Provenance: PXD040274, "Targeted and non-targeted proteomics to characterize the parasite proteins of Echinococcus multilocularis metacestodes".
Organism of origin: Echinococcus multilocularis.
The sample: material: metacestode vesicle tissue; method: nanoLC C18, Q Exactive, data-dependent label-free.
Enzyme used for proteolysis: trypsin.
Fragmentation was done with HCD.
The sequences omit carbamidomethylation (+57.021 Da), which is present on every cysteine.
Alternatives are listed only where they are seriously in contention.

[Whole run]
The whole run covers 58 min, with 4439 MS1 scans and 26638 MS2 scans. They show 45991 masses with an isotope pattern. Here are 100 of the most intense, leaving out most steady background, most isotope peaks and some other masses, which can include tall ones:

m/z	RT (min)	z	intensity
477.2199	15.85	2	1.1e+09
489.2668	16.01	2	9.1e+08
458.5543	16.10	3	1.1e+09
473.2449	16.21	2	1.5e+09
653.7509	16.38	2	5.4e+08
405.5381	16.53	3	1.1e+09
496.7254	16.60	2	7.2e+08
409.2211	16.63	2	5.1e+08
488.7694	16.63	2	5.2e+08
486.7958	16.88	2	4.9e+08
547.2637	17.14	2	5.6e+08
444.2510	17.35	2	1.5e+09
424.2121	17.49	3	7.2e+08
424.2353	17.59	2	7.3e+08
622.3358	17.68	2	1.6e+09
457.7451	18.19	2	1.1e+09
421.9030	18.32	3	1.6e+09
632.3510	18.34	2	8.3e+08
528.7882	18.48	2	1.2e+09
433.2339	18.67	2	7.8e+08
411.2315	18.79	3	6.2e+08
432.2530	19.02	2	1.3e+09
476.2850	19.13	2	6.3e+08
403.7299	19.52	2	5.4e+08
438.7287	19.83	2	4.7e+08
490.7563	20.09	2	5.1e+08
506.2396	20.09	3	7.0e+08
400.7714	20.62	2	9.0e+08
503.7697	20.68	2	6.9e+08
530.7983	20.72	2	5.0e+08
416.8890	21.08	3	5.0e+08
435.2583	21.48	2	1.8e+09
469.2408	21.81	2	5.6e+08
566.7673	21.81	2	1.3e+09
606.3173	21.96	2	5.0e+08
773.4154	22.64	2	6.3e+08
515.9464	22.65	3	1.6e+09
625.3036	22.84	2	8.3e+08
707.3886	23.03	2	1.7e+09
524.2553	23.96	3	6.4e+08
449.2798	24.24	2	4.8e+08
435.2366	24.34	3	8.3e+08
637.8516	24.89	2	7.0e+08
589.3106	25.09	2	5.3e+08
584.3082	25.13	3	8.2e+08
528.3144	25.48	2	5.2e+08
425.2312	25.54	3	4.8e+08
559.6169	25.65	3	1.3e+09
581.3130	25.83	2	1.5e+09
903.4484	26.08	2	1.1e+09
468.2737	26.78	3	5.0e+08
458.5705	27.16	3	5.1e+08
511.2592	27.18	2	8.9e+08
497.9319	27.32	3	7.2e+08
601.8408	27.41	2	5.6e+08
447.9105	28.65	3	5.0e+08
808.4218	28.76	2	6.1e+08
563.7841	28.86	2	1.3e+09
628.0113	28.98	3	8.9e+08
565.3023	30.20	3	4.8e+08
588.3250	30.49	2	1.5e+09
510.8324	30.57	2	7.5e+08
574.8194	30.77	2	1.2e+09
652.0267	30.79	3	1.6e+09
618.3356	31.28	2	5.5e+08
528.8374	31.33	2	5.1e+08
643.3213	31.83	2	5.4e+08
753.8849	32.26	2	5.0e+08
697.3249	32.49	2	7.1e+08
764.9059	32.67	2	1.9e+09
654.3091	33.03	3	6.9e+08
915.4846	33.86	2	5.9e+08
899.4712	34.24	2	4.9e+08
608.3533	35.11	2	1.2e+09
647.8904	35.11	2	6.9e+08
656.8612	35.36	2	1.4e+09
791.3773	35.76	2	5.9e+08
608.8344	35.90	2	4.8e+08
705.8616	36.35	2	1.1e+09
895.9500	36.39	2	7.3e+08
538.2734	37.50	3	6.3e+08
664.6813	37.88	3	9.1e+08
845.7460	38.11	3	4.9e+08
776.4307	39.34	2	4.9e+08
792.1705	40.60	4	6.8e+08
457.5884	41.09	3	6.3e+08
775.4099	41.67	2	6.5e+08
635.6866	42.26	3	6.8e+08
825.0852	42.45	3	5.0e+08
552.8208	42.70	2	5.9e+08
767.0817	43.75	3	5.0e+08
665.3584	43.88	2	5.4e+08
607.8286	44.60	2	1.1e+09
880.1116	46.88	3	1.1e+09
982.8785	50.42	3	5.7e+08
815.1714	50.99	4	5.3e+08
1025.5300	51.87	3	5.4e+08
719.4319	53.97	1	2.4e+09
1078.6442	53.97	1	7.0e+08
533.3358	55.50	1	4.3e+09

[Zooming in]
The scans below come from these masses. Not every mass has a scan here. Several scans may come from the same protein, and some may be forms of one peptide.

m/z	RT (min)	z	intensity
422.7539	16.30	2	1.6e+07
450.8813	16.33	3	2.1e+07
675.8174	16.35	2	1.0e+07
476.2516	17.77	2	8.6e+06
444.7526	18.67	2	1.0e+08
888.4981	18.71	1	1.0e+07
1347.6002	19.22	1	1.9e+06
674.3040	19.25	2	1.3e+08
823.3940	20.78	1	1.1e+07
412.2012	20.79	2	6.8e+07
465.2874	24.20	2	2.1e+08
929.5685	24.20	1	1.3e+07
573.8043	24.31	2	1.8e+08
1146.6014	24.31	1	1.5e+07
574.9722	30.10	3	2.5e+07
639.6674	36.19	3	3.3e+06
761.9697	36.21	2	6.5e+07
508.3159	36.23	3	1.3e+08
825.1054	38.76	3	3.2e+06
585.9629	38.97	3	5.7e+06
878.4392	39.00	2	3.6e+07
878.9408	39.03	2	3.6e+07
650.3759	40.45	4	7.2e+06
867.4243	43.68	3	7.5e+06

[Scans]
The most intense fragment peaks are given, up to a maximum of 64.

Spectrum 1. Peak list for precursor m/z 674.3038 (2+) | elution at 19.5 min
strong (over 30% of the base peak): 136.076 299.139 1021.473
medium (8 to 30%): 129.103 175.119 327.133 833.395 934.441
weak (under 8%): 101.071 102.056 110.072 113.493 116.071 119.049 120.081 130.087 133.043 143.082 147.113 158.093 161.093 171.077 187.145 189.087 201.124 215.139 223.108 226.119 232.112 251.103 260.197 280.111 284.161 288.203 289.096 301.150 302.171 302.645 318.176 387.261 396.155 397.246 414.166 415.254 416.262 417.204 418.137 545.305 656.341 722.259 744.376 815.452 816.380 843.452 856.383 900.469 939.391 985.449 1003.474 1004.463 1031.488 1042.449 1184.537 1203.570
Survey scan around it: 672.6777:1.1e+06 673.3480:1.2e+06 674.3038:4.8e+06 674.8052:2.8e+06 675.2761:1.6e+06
Ranking: {"YYSTCQEQLR": 0.99}
From: Endophilin B2 (EmuJ_000060900, A0A087VXH4)
Labelled peaks: 101.071 (immonium Q) | 102.056 (immonium E) | 133.043 (immonium C(cam)) | 136.076 (immonium Y) | 158.093 (y1-NH3) | 161.093 (int. ST-CO) | 171.077 (int. ST-H2O) | 175.119 (y1) | 189.087 (int. ST) | 223.108 (int. YS-CO) | 251.103 (int. YS) | 288.203 (y2) | 289.096 (int. CQ) | 299.139 (a2) | 327.133 (b2) | 396.155 (b3-H2O) | 414.166 (b3) | 416.262 (y3) | 417.204 (y6++) | 418.137 (int. CQE) | 545.305 (y4) | 656.341 (y5-NH3) | 833.395 (y6) | 934.441 (y7) | 1021.473 (y8) | 1184.537 (y9)

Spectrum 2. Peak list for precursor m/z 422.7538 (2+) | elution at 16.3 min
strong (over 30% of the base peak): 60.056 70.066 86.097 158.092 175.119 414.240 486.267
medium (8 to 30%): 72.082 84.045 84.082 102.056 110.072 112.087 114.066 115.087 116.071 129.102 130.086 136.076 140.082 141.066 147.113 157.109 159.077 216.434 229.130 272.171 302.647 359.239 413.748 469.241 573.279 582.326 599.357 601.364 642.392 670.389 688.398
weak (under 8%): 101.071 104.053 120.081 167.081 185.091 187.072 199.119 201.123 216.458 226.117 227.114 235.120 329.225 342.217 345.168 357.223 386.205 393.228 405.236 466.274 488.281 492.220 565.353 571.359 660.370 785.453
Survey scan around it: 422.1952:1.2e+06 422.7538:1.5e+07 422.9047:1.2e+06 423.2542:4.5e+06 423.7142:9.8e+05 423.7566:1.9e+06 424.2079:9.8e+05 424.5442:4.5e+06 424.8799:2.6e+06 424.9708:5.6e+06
Ranking: {"RSLELAR": 0.99}
From: Endophilin B2 (EmuJ_000060900, A0A087VXH4)
Labelled peaks: 84.045 (immonium E-H2O) | 86.097 (immonium L/I) | 102.056 (immonium E) | 112.087 (immonium R-NH3) | 157.109 (y1-H2O) | 158.092 (y1-NH3) | 175.119 (y1) | 201.123 (int. SL) | 227.114 (b2-NH3) | 229.130 (y2-NH3) | 235.120 (b4-NH3++) | 329.225 (a3) | 342.217 (y3-NH3) | 357.223 (b3) | 359.239 (y3) | 413.748 (precursor-H2O++) | 414.240 (precursor-NH3++) | 469.241 (b4-NH3) | 486.267 (b4) | 488.281 (y4) | 571.359 (a5) | 582.326 (b5-NH3) | 599.357 (b5) | 601.364 (y5) | 642.392 (a6) | 670.389 (b6) | 688.398 (y6)

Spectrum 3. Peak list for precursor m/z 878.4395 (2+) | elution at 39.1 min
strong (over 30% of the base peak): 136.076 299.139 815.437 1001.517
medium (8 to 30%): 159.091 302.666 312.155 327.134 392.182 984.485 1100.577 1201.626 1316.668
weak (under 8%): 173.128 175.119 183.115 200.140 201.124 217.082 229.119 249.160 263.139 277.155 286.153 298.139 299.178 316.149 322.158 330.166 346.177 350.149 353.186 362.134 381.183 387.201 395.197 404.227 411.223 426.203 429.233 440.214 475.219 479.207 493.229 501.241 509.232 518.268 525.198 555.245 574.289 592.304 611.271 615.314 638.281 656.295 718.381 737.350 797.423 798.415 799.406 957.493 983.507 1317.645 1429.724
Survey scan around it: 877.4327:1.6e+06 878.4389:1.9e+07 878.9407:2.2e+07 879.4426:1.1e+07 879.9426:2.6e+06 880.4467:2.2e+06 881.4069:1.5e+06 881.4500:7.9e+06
Ranking: {"YYLDTVWPSINTQR": 0.99}
From: Endophilin B2 (EmuJ_000060900, A0A087VXH4)
Labelled peaks: 136.076 (immonium Y) | 159.091 (immonium W) | 173.128 (int. TV-CO) | 175.119 (y1) | 183.115 (int. TV-H2O) | 201.124 (int. TV) | 217.082 (int. DT) | 229.119 (int. LD) | 249.160 (int. YL-CO) | 277.155 (int. YL) | 286.153 (y2-NH3) | 298.139 (int. DTV-H2O) | 299.139 (a2) | 312.155 (int. LDT-H2O) | 316.149 (int. DTV) | 327.134 (b2) | 330.166 (int. LDT) | 387.201 (y3-NH3) | 392.182 (int. YLD) | 404.227 (y3) | 429.233 (int. LDTV) | 440.214 (b3) | 493.229 (int. YLDT) | 501.241 (y4-NH3) | 518.268 (y4) | 555.245 (b4) | 592.304 (y10-H2O++) | 638.281 (b5-H2O) | 656.295 (b5) | 718.381 (y6) | 737.350 (b6-H2O) | 797.423 (y7-H2O) | 798.415 (y7-NH3) | 815.437 (y7) | 983.507 (y8-H2O) | 984.485 (y8-NH3) | 1001.517 (y8) | 1100.577 (y9) | 1201.626 (y10) | 1316.668 (y11) | 1429.724 (y12)

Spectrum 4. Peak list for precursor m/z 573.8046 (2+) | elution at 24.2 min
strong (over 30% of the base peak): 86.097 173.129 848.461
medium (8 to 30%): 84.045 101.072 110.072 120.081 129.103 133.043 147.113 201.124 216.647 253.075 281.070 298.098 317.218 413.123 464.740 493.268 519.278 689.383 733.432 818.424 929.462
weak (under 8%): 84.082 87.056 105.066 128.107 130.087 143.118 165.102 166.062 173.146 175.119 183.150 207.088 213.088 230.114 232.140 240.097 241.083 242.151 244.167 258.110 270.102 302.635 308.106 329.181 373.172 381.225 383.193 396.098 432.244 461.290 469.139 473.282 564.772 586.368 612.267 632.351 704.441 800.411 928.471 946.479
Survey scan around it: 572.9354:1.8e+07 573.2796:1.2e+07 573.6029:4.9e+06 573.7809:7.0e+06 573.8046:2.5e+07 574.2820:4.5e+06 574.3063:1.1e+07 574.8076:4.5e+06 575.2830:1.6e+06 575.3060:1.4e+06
Ranking: {"SIQEGLSDGLK": 0.99}
From: Endophilin B2 (EmuJ_000060900, A0A087VXH4)
Labelled peaks: 84.045 (immonium E-H2O) | 84.082 (immonium K-NH3) | 86.097 (immonium L/I) | 101.072 (immonium Q) | 129.103 (y1-H2O) | 130.087 (y1-NH3) | 147.113 (y1) | 173.129 (a2) | 201.124 (b2) | 230.114 (int. QE-CO) | 240.097 (int. QE-H2O) | 242.151 (int. IQ) | 258.110 (int. QE) | 317.218 (y3) | 329.181 (b3) | 373.172 (int. GLSD) | 432.244 (y4) | 464.740 (y9-H2O++) | 519.278 (y5) | 689.383 (y7) | 800.411 (y8-H2O) | 818.424 (y8) | 928.471 (y9-H2O) | 929.462 (y9-NH3) | 946.479 (y9)

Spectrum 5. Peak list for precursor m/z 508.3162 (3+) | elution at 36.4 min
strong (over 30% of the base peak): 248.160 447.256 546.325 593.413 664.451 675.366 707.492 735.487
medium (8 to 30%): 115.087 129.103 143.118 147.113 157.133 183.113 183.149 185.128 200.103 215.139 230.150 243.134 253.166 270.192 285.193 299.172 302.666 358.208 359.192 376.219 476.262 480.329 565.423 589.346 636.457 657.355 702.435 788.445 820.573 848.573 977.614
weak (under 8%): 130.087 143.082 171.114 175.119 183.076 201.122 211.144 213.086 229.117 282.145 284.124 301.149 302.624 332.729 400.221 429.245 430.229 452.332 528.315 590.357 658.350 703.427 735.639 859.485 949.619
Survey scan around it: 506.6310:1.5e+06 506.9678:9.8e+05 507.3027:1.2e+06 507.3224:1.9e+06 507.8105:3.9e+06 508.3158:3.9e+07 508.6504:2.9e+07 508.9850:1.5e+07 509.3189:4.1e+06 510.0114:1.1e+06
Ranking: {"IRPLLAALEVAQTK": 0.99}
From: Endophilin B2 (EmuJ_000060900, A0A087VXH4)
Labelled peaks: 115.087 (int. AA-CO) | 129.103 (y1-H2O) | 130.087 (y1-NH3) | 143.082 (int. AA) | 143.118 (int. VA-CO) | 147.113 (y1) | 157.133 (int. LA-CO) | 171.114 (int. VA) | 175.119 (b3-H2O++) | 183.149 (int. PL-CO) | 185.128 (int. LA) | 200.103 (int. AQ) | 201.122 (int. EV-CO) | 211.144 (int. PL) | 215.139 (int. LE-CO) | 229.117 (int. EV) | 230.150 (y2-H2O) | 243.134 (int. LE) | 248.160 (y2) | 253.166 (b2-NH3) | 270.192 (b2) | 299.172 (int. VAQ) | 301.149 (int. AQT) | 332.729 (b6++) | 358.208 (y3-H2O) | 359.192 (y3-NH3) | 376.219 (y3) | 400.221 (int. VAQT) | 429.245 (y4-H2O) | 430.229 (y4-NH3) | 447.256 (y4) | 452.332 (a4) | 480.329 (b4) | 528.315 (y5-H2O) | 546.325 (y5) | 593.413 (b5) | 636.457 (a6) | 657.355 (y6-H2O) | 664.451 (b6) | 675.366 (y6) | 707.492 (a7) | 735.487 (b7) | 788.445 (y7) | 820.573 (a8) | 848.573 (b8) | 859.485 (y8) | 949.619 (a9) | 977.614 (b9)

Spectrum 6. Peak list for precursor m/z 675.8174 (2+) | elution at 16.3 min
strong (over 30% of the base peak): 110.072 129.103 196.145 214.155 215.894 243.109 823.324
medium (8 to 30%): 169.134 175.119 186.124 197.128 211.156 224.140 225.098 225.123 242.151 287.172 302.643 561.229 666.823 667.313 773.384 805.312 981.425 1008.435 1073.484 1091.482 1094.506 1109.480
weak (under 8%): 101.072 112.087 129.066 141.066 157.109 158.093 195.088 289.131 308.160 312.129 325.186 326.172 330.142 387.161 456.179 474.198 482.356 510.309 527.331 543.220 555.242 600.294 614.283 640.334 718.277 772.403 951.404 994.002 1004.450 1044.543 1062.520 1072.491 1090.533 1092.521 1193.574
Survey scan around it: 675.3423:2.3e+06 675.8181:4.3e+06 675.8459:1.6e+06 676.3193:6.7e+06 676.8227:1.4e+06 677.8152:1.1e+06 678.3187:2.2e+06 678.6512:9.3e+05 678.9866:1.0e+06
Ranking: {"QLTGKFDSSGSHS": 0.99}
From: Endophilin B2 (EmuJ_000060900, A0A087VXH4)
Labelled peaks: 101.072 (a1) | 110.072 (immonium H) | 186.124 (int. GK) | 214.155 (a2) | 224.140 (b2-H2O) | 225.098 (y2-H2O) | 225.123 (b2-NH3) | 242.151 (b2) | 243.109 (y2) | 287.172 (int. TGK) | 312.129 (y3-H2O) | 325.186 (b3-H2O) | 326.172 (b3-NH3) | 330.142 (y3) | 387.161 (y4) | 456.179 (y5-H2O) | 474.198 (y5) | 510.309 (b5-H2O) | 543.220 (y6-H2O) | 555.242 (y11++) | 561.229 (y6) | 614.283 (b12-H2O++) | 666.823 (precursor-H2O++) | 667.313 (precursor-NH3++) | 772.403 (b7-H2O) | 773.384 (b7-NH3) | 805.312 (y8-H2O) | 823.324 (y8) | 951.404 (y9) | 1004.450 (b10-NH3) | 1008.435 (y10) | 1090.533 (b11-H2O) | 1091.482 (b11-NH3) | 1109.480 (y11)
Apparently also in the isolation window: RVISACQTQMR (2+, m/z 675.34): 175.119 (y1) | 527.331 (b5) | 981.425 (y8) | 1094.506 (y9) | 1193.574 (y10)

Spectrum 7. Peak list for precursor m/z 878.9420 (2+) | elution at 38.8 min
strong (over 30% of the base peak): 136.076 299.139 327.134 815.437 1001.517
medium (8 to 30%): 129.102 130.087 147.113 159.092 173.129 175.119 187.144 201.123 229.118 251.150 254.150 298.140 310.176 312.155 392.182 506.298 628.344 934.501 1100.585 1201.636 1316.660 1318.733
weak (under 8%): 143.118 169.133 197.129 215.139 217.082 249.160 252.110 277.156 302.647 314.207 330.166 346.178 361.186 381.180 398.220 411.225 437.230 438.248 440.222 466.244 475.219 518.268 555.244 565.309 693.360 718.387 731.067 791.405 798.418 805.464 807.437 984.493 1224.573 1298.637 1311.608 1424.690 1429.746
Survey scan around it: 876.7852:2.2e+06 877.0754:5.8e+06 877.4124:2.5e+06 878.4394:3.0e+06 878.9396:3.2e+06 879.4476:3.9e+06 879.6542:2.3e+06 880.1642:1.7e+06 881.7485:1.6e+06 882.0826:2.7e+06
Ranking: {"YYLDTVWPSINTQR selected as M+1": 0.99}
From: Endophilin B2 (EmuJ_000060900, A0A087VXH4)
Labelled peaks: 136.076 (immonium Y) | 159.092 (immonium W) | 173.129 (int. TV-CO) | 175.119 (y1) | 201.123 (int. TV) | 217.082 (int. DT) | 229.118 (int. LD) | 249.160 (int. YL-CO) | 277.156 (int. YL) | 299.139 (a2) | 312.155 (int. LDT-H2O) | 327.134 (b2) | 330.166 (int. LDT) | 392.182 (int. YLD) | 440.222 (b3) | 518.268 (y4) | 555.244 (b4) | 718.387 (y6) | 798.418 (y7-NH3) | 815.437 (y7) | 984.493 (y8-NH3) | 1001.517 (y8) | 1100.585 (y9) | 1201.636 (y10) | 1316.660 (y11) | 1429.746 (y12)

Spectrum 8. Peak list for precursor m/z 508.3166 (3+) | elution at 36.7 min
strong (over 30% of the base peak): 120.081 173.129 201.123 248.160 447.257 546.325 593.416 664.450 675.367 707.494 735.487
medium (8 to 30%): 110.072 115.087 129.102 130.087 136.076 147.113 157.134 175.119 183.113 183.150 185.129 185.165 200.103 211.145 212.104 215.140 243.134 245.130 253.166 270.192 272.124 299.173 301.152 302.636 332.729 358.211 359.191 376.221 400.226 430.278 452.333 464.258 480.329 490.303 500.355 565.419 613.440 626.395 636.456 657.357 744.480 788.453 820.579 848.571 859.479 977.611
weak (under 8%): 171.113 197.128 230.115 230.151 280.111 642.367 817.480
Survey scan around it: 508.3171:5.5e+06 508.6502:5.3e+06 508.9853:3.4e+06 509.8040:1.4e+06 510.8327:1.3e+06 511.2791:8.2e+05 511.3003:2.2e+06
The same precursor as scan 5 and at about the same time. Shared peaks include that scan's b9, y1, y2, y3, y4, y5, y6 and y7.
Ranking: {"IRPLLAALEVAQTK": 0.99}
From: Endophilin B2 (EmuJ_000060900, A0A087VXH4)
Labelled peaks: 129.102 (y1-H2O) | 130.087 (y1-NH3) | 147.113 (y1) | 157.134 (int. LA-CO) | 171.113 (int. VA) | 175.119 (b3-H2O++) | 183.150 (int. PL-CO) | 185.129 (int. LA) | 200.103 (int. AQ) | 211.145 (int. PL) | 212.104 (int. QT-H2O) | 215.140 (int. LE-CO) | 230.115 (int. QT) | 230.151 (y2-H2O) | 243.134 (int. LE) | 248.160 (y2) | 253.166 (b2-NH3) | 270.192 (b2) | 299.173 (int. VAQ) | 301.152 (int. AQT) | 332.729 (b6++) | 358.211 (y3-H2O) | 359.191 (y3-NH3) | 376.221 (y3) | 447.257 (y4) | 452.333 (a4) | 480.329 (b4) | 546.325 (y5) | 565.419 (a5) | 593.416 (b5) | 636.456 (a6) | 657.357 (y6-H2O) | 664.450 (b6) | 675.367 (y6) | 707.494 (a7) | 735.487 (b7) | 788.453 (y7) | 820.579 (a8) | 848.571 (b8) | 977.611 (b9)

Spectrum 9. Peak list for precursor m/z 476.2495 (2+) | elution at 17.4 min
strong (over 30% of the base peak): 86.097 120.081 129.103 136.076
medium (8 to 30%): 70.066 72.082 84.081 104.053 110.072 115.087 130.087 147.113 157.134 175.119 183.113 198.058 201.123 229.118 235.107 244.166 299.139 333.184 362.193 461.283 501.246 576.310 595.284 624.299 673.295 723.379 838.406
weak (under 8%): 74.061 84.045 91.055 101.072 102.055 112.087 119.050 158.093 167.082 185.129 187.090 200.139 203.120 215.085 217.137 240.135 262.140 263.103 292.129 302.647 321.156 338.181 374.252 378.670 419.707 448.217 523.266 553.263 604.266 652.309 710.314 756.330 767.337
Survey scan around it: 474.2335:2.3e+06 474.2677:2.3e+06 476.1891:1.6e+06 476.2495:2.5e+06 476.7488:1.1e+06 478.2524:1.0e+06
Ranking: {"LDFDSARK": 0.99}
From: Endophilin B2 (EmuJ_000060900, A0A087VXH4)
Labelled peaks: 84.081 (immonium K-NH3) | 86.097 (immonium L/I) | 112.087 (immonium R-NH3) | 120.081 (immonium F) | 129.103 (y1-H2O) | 130.087 (y1-NH3) | 147.113 (y1) | 201.123 (a2) | 229.118 (b2) | 362.193 (y6++) | 374.252 (y3) | 419.707 (y7++) | 461.283 (y4) | 576.310 (y5) | 723.379 (y6) | 838.406 (y7)

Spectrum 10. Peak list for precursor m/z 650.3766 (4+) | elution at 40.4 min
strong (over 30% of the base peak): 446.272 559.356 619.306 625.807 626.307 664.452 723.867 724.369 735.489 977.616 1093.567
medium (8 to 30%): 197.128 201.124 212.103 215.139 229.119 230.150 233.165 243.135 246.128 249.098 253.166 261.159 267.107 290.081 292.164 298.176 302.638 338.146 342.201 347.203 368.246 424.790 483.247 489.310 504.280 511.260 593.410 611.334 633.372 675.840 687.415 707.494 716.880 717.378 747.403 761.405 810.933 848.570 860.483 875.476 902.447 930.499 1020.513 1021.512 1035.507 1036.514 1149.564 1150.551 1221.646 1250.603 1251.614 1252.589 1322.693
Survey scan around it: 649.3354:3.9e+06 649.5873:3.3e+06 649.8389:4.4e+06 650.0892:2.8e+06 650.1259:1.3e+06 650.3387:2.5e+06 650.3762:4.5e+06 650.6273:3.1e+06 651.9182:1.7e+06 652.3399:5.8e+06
Ranking: {"IRPLLAALEVAQTKYNEQIVATR selected as M+1": 0.99}
From: Endophilin B2 (EmuJ_000060900, A0A087VXH4)
Labelled peaks: 201.124 (int. EV-CO) | 215.139 (int. LE-CO) | 229.119 (int. EV) | 230.150 (int. TK) | 243.135 (int. LE) | 253.166 (b2-NH3) | 292.164 (int. KY) | 342.201 (int. LEV) | 347.203 (y3) | 368.246 (b7++) | 424.790 (b8++) | 446.272 (y4) | 489.310 (b9++) | 559.356 (y5) | 593.410 (b5) | 611.334 (y10++) | 664.452 (b6) | 687.415 (y6) | 707.494 (a7) | 716.880 (y12-H2O++) | 717.378 (y12-NH3++) | 735.489 (b7) | 761.405 (y13++) | 810.933 (y14++) | 848.570 (b8) | 930.499 (y8) | 977.616 (b9) | 1093.567 (y9) | 1221.646 (y10) | 1322.693 (y11)

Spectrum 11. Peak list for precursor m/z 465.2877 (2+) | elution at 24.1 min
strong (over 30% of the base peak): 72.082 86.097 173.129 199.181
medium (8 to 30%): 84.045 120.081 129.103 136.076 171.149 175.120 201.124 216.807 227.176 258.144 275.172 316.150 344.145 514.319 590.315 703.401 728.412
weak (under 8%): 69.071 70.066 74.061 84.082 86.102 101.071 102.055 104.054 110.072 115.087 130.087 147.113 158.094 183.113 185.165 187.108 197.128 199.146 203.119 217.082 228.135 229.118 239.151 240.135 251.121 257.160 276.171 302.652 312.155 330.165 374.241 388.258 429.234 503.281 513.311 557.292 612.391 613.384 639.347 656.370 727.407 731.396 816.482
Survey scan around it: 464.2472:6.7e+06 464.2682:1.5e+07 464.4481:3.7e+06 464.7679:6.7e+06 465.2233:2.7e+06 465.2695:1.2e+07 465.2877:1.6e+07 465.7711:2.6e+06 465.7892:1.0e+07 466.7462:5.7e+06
Ranking: {"LLISEVQK": 0.99}
From: Endophilin B2 (EmuJ_000060900, A0A087VXH4)
Labelled peaks: 72.082 (immonium V) | 84.045 (immonium E-H2O) | 84.082 (immonium K-NH3) | 86.097 (immonium L/I) | 101.071 (immonium Q) | 102.055 (immonium E) | 129.103 (y1-H2O) | 130.087 (y1-NH3) | 147.113 (y1) | 173.129 (int. IS-CO) | 183.113 (int. IS-H2O) | 199.181 (a2) | 201.124 (int. IS) | 217.082 (int. SE) | 227.176 (b2) | 228.135 (int. VQ) | 229.118 (int. EV) | 257.160 (y2-H2O) | 258.144 (y2-NH3) | 275.172 (y2) | 312.155 (int. ISE-H2O) | 316.150 (int. SEV) | 330.165 (int. ISE) | 374.241 (y3) | 429.234 (int. ISEV) | 503.281 (y4) | 590.315 (y5) | 703.401 (y6) | 816.482 (y7)

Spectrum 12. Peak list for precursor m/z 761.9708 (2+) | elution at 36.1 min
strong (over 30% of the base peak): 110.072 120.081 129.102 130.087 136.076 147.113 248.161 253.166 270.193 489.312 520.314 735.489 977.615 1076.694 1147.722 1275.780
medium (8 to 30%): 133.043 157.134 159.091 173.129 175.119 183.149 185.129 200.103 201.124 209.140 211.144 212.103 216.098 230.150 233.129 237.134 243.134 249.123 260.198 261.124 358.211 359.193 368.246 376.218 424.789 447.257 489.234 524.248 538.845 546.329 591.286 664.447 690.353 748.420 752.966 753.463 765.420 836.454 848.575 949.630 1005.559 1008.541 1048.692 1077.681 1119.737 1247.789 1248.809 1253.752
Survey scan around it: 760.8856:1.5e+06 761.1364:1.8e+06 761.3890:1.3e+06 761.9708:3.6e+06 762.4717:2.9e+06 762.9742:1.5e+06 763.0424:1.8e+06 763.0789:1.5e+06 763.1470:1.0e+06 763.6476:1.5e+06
Same neutral mass as scan 5, at another charge and at about the same time. The peaks in common include scan 5's b7, b8, b9, y1, y2, y3, y4 and y5.
Ranking: {"IRPLLAALEVAQTK": 0.99}
From: Endophilin B2 (EmuJ_000060900, A0A087VXH4)
Labelled peaks: 129.102 (y1-H2O) | 130.087 (y1-NH3) | 147.113 (y1) | 157.134 (int. LA-CO) | 183.149 (int. PL-CO) | 185.129 (int. LA) | 200.103 (int. AQ) | 211.144 (int. PL) | 230.150 (y2-H2O) | 243.134 (int. LE) | 248.161 (y2) | 253.166 (b2-NH3) | 270.193 (b2) | 358.211 (y3-H2O) | 359.193 (y3-NH3) | 368.246 (b7++) | 376.218 (y3) | 424.789 (b8++) | 447.257 (y4) | 489.312 (b9++) | 538.845 (b10++) | 546.329 (y5) | 664.447 (b6) | 735.489 (b7) | 752.966 (precursor-H2O++) | 753.463 (precursor-NH3++) | 848.575 (b8) | 977.615 (b9) | 1147.722 (b11) | 1247.789 (a12) | 1253.752 (y12) | 1275.780 (b12)

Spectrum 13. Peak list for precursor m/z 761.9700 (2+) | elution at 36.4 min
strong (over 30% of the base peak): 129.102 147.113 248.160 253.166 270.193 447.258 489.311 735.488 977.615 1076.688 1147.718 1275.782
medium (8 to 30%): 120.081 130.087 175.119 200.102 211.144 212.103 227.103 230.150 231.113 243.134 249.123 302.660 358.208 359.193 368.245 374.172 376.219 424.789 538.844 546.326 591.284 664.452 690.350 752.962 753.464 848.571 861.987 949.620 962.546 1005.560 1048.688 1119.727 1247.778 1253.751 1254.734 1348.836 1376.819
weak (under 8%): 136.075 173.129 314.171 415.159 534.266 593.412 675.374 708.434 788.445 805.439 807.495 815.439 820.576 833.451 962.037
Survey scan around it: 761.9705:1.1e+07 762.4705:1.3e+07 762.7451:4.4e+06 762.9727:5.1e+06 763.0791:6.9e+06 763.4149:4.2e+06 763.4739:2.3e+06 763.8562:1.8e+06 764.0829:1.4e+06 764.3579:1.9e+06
Same neutral mass as scan 5, in a different charge state and at about the same time. Recurring here: scan 5's b9, y1, y2, y3, y4, y5, y6 and y7.
Ranking: {"IRPLLAALEVAQTK": 0.99}
From: Endophilin B2 (EmuJ_000060900, A0A087VXH4)
Labelled peaks: 129.102 (y1-H2O) | 130.087 (y1-NH3) | 147.113 (y1) | 200.102 (int. AQ) | 211.144 (int. PL) | 230.150 (y2-H2O) | 243.134 (int. LE) | 248.160 (y2) | 253.166 (b2-NH3) | 270.193 (b2) | 314.171 (int. ALE) | 358.208 (y3-H2O) | 359.193 (y3-NH3) | 368.245 (b7++) | 376.219 (y3) | 424.789 (b8++) | 447.258 (y4) | 489.311 (b9++) | 538.844 (b10++) | 546.326 (y5) | 593.412 (b5) | 664.452 (b6) | 675.374 (y6) | 735.488 (b7) | 752.962 (precursor-H2O++) | 753.464 (precursor-NH3++) | 788.445 (y7) | 820.576 (a8) | 848.571 (b8) | 949.620 (a9) | 977.615 (b9) | 1048.688 (a10) | 1076.688 (b10) | 1119.727 (a11) | 1147.718 (b11) | 1247.778 (a12) | 1253.751 (y12) | 1275.782 (b12) | 1348.836 (a13) | 1376.819 (b13)

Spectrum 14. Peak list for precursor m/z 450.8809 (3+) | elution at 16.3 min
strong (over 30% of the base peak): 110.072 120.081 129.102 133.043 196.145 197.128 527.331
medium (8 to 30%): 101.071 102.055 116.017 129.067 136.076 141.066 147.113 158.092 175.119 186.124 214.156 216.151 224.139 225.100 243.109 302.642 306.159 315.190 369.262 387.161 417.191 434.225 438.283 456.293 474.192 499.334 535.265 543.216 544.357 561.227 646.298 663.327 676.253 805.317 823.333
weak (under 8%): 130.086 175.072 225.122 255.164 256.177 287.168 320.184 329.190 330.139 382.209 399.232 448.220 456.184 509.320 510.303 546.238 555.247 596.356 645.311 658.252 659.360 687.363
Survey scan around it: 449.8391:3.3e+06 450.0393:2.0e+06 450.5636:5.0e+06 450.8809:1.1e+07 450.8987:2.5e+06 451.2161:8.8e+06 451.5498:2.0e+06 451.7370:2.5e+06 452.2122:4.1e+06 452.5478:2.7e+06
Same neutral mass as scan 6, at another charge and at about the same time. Shared peaks include scan 6's y2, y3, y4, y5, y6, y8 and y11++.
Ranking: {"QLTGKFDSSGSHS": 0.99}
From: Endophilin B2 (EmuJ_000060900, A0A087VXH4)
Labelled peaks: 101.071 (a1) | 110.072 (immonium H) | 120.081 (immonium F) | 214.156 (a2) | 224.139 (b2-H2O) | 225.100 (y2-H2O) | 225.122 (b2-NH3) | 243.109 (y2) | 329.190 (b6-H2O++) | 330.139 (y3) | 382.209 (b4-H2O) | 387.161 (y4) | 448.220 (int. GKFD) | 456.184 (y5-H2O) | 474.192 (y5) | 510.303 (b5-H2O) | 543.216 (y6-H2O) | 546.238 (y11-H2O++) | 555.247 (y11++) | 561.227 (y6) | 658.252 (y7-H2O) | 676.253 (y7) | 805.317 (y8-H2O) | 823.333 (y8)
Apparently also in the isolation window: RVISACQTQMR (3+, m/z 450.56): 175.119 (y1) | 256.177 (b2) | 306.159 (y2) | 369.262 (b3) | 456.293 (b4) | 527.331 (b5) | 535.265 (y4) | 663.327 (y5) | 687.363 (b6)

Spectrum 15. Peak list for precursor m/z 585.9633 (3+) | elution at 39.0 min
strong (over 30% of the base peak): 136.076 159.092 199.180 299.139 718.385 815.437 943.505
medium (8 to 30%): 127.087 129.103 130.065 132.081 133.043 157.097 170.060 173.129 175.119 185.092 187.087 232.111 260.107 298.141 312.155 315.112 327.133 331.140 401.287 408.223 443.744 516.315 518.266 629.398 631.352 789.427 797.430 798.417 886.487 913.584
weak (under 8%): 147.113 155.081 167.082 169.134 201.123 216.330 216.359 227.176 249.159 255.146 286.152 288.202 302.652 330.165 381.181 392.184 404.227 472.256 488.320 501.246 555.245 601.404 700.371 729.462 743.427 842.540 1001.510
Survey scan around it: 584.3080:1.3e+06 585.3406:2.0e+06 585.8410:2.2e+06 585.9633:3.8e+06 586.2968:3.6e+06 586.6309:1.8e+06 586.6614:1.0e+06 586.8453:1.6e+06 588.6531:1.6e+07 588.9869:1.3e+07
The same neutral mass as scan 3, at another charge and at about the same time. Recurring here: scan 3's b2, b4, y1, y3, y4, y6, y7 and y8.
Ranking: {"YYLDTVWPSINTQR": 0.99}
From: Endophilin B2 (EmuJ_000060900, A0A087VXH4)
Labelled peaks: 136.076 (immonium Y) | 157.097 (int. PS-CO) | 159.092 (immonium W) | 167.082 (int. PS-H2O) | 173.129 (int. TV-CO) | 175.119 (y1) | 185.092 (int. PS) | 201.123 (int. TV) | 286.152 (y2-NH3) | 299.139 (a2) | 312.155 (int. LDT-H2O) | 327.133 (b2) | 330.165 (int. LDT) | 392.184 (int. YLD) | 404.227 (y3) | 408.223 (y7++) | 501.246 (y4-NH3) | 518.266 (y4) | 555.245 (b4) | 631.352 (y5) | 700.371 (y6-H2O) | 718.385 (y6) | 797.430 (y7-H2O) | 798.417 (y7-NH3) | 815.437 (y7) | 1001.510 (y8)
Apparently also in the isolation window: LLGPCLDILR (2+, m/z 585.34): 227.176 (b2) | 288.202 (y2) | 401.287 (y3) | 516.315 (y4) | 629.398 (y5) | 789.427 (y6) | 886.487 (y7) | 943.505 (y8)

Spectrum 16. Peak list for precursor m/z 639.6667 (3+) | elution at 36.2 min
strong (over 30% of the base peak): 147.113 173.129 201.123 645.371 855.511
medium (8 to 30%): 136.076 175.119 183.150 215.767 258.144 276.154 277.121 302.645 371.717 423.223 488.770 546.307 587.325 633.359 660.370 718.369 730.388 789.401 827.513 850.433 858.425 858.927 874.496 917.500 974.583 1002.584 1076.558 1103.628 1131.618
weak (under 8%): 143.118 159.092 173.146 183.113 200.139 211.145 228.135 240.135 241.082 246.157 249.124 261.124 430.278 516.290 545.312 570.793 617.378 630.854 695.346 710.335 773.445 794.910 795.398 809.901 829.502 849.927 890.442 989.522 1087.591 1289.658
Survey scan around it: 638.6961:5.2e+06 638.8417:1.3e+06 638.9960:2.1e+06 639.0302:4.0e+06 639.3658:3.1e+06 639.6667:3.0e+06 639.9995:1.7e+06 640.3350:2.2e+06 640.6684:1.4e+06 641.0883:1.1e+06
Relative to scan 4, the neutral mass is about 770.38 Da heavier. Recurring here: scan 4's b2. Moved by the same mass: that scan's y1 to 917.500 (y9 here), y3 to 1087.591 (y11 here), y5 to 1289.658 (y13 here).
Ranking: {"SIQEGLSDGLKAMAAAQAR": 0.99}
From: Endophilin B2 (EmuJ_000060900, A0A087VXH4)
Labelled peaks: 173.129 (a2) | 175.119 (y1) | 183.113 (b2-H2O) | 201.123 (b2) | 240.135 (int. GLS-H2O) | 246.157 (y2) | 258.144 (int. GLS) | 516.290 (y5) | 587.325 (y6) | 718.369 (y7) | 730.388 (y15++) | 789.401 (y8) | 794.910 (y16++) | 849.927 (y17-H2O++) | 850.433 (y17-NH3++) | 858.927 (y17++) | 917.500 (y9) | 1087.591 (y11) | 1289.658 (y13)

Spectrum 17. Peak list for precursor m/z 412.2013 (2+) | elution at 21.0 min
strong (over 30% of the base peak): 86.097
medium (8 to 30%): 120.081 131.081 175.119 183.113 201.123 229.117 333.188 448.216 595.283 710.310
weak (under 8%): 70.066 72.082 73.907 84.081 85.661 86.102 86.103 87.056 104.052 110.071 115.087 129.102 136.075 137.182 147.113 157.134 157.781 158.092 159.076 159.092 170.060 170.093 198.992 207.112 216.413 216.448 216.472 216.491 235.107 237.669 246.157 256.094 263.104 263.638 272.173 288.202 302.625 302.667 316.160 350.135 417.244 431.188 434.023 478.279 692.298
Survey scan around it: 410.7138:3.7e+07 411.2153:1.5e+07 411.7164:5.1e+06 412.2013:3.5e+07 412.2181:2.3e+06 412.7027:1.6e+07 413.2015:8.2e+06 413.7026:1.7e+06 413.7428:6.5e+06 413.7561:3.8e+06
Against scan 9, the neutral mass is about 128.10 Da lighter. The peaks in common include that scan's b2. Moved by the same mass: scan 9's y3 to 246.157 (y2 here), y4 to 333.188 (y3 here), y5 to 448.216 (y4 here), y6 to 595.283 (y5 here), y7 to 710.310 (y6 here).
Ranking: {"LDFDSAR": 0.99}
From: Endophilin B2 (EmuJ_000060900, A0A087VXH4)
Labelled peaks: 86.097 (immonium L/I) | 120.081 (immonium F) | 131.081 (int. SA-CO) | 158.092 (y1-NH3) | 159.076 (int. SA) | 175.119 (y1) | 201.123 (a2) | 229.117 (b2) | 235.107 (int. DF-CO) | 246.157 (y2) | 263.104 (int. DF) | 316.160 (y3-NH3) | 333.188 (y3) | 350.135 (int. FDS) | 431.188 (y4-NH3) | 448.216 (y4) | 595.283 (y5) | 692.298 (y6-H2O) | 710.310 (y6)

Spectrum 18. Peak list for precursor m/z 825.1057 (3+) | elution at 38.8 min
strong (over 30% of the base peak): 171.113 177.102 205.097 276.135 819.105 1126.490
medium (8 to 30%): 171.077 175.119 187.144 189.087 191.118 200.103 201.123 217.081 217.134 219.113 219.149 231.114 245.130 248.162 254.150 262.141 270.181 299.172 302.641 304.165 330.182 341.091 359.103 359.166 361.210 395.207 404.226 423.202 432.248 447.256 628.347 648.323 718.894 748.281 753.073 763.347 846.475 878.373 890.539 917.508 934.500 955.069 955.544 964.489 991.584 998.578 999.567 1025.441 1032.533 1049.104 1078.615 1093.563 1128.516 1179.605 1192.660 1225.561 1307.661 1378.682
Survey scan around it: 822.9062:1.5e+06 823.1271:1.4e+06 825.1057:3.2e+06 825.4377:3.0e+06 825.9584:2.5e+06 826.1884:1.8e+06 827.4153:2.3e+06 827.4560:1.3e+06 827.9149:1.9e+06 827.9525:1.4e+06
Compared with scan 12, the neutral mass is about 950.37 Da heavier. The peaks in common include that scan's y2 and y4. Shifted by that mass, divided by the ion's charge: scan 12's b9++ to 964.489 (b17++ here).
Ranking: {"ESCTSEEKIRPLLAALEVAQTK": 0.90}
From: Endophilin B2 (EmuJ_000060900, A0A087VXH4)
Labelled peaks: 189.087 (a2) | 217.081 (b2) | 248.162 (y2) | 359.103 (b3-H2O) | 447.256 (y4) | 819.105 (precursor-H2O+++) | 890.539 (y16++) | 955.069 (y17++) | 964.489 (b17++) | 998.578 (y18++) | 1049.104 (y19++)

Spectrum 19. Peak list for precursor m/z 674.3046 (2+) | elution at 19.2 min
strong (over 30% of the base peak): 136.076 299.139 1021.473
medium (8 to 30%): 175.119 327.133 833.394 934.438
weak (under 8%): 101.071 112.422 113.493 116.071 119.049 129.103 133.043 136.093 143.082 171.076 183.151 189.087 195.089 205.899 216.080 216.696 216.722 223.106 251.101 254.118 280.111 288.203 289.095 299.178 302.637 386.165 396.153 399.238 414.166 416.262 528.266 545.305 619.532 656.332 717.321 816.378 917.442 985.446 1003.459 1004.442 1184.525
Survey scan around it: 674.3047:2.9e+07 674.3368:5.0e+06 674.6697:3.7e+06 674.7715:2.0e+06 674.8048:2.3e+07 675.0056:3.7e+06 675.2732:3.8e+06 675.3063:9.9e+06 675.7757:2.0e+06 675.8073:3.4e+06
The same precursor as scan 1 and at about the same time. The peaks in common include that scan's b3, y1, y2, y3, y4, y6, y7 and y8.
Ranking: {"YYSTCQEQLR": 0.99}
From: Endophilin B2 (EmuJ_000060900, A0A087VXH4)
Labelled peaks: 101.071 (immonium Q) | 133.043 (immonium C(cam)) | 136.076 (immonium Y) | 171.076 (int. ST-H2O) | 175.119 (y1) | 189.087 (int. ST) | 223.106 (int. YS-CO) | 251.101 (int. YS) | 288.203 (y2) | 289.095 (int. CQ) | 299.139 (a2) | 327.133 (b2) | 386.165 (int. QEQ) | 396.153 (b3-H2O) | 399.238 (y3-NH3) | 414.166 (b3) | 416.262 (y3) | 545.305 (y4) | 656.332 (y5-NH3) | 833.394 (y6) | 934.438 (y7) | 1003.459 (y8-H2O) | 1004.442 (y8-NH3) | 1021.473 (y8)

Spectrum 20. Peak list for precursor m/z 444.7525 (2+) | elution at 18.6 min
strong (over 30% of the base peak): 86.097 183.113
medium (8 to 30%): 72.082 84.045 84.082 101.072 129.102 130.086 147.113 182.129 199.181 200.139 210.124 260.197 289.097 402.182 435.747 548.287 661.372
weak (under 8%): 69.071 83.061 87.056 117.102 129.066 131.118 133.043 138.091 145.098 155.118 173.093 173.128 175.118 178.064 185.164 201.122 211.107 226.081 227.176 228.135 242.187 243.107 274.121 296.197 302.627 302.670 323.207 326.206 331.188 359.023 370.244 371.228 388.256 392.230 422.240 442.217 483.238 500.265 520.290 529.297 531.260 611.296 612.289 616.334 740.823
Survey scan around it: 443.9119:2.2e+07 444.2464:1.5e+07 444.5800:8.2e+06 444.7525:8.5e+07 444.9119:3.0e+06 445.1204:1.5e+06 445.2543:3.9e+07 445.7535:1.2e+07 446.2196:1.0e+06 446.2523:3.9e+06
Ranking: {"QVICQLK": 0.99}
From: Endophilin B2 (EmuJ_000060900, A0A087VXH4)
Labelled peaks: 72.082 (immonium V) | 84.045 (immonium Q-NH3) | 84.082 (immonium K-NH3) | 86.097 (immonium L/I) | 101.072 (a1) | 129.102 (y1-H2O) | 130.086 (y1-NH3) | 133.043 (immonium C(cam)) | 147.113 (y1) | 200.139 (a2) | 210.124 (b2-H2O) | 211.107 (b2-NH3) | 228.135 (b2) | 242.187 (y2-H2O) | 260.197 (y2) | 274.121 (int. IC) | 289.097 (int. CQ) | 323.207 (b3-H2O) | 331.188 (y5++) | 370.244 (y3-H2O) | 371.228 (y3-NH3) | 388.256 (y3) | 402.182 (int. ICQ) | 435.747 (precursor-H2O++) | 483.238 (b4-H2O) | 531.260 (y4-NH3) | 548.287 (y4) | 611.296 (b5-H2O) | 661.372 (y5)

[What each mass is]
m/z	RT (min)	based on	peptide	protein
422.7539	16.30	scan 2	RSLELAR	Endophilin B2 (A0A087VXH4)
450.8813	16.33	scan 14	QLTGKFDSSGSHS	Endophilin B2 (A0A087VXH4)
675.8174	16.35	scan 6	QLTGKFDSSGSHS	Endophilin B2 (A0A087VXH4)
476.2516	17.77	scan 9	LDFDSARK	Endophilin B2 (A0A087VXH4)
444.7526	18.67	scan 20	QVICQLK	Endophilin B2 (A0A087VXH4)
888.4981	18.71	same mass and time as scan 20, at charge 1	QVICQLK	Endophilin B2 (A0A087VXH4)
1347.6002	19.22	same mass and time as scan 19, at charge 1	YYSTCQEQLR	Endophilin B2 (A0A087VXH4)
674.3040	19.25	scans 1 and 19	YYSTCQEQLR	Endophilin B2 (A0A087VXH4)
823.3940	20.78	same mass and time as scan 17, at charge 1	LDFDSAR	Endophilin B2 (A0A087VXH4)
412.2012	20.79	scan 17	LDFDSAR	Endophilin B2 (A0A087VXH4)
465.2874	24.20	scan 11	LLISEVQK	Endophilin B2 (A0A087VXH4)
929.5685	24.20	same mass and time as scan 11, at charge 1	LLISEVQK	Endophilin B2 (A0A087VXH4)
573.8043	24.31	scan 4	SIQEGLSDGLK	Endophilin B2 (A0A087VXH4)
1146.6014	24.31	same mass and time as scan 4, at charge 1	SIQEGLSDGLK	Endophilin B2 (A0A087VXH4)
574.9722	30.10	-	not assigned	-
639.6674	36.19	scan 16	SIQEGLSDGLKAMAAAQAR	Endophilin B2 (A0A087VXH4)
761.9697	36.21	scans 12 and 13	IRPLLAALEVAQTK	Endophilin B2 (A0A087VXH4)
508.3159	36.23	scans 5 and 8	IRPLLAALEVAQTK	Endophilin B2 (A0A087VXH4)
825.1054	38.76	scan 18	ESCTSEEKIRPLLAALEVAQTK	Endophilin B2 (A0A087VXH4)
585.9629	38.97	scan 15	YYLDTVWPSINTQR	Endophilin B2 (A0A087VXH4)
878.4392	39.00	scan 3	YYLDTVWPSINTQR	Endophilin B2 (A0A087VXH4)
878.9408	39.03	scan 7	YYLDTVWPSINTQR selected as M+1	Endophilin B2 (A0A087VXH4)
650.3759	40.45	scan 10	IRPLLAALEVAQTKYNEQIVATR selected as M+1	Endophilin B2 (A0A087VXH4)
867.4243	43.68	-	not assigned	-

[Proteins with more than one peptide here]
- Scans 1, 2, 3, 4, 5, 6, 7, 8, 9, 10, 11, 12, 13, 14, 15, 16, 17, 18, 19 and 20: 13 peptides of Endophilin B2 (EmuJ_000060900, A0A087VXH4). These scans cover residues 133-140, 148-176 and 179-258 of its 258 residues.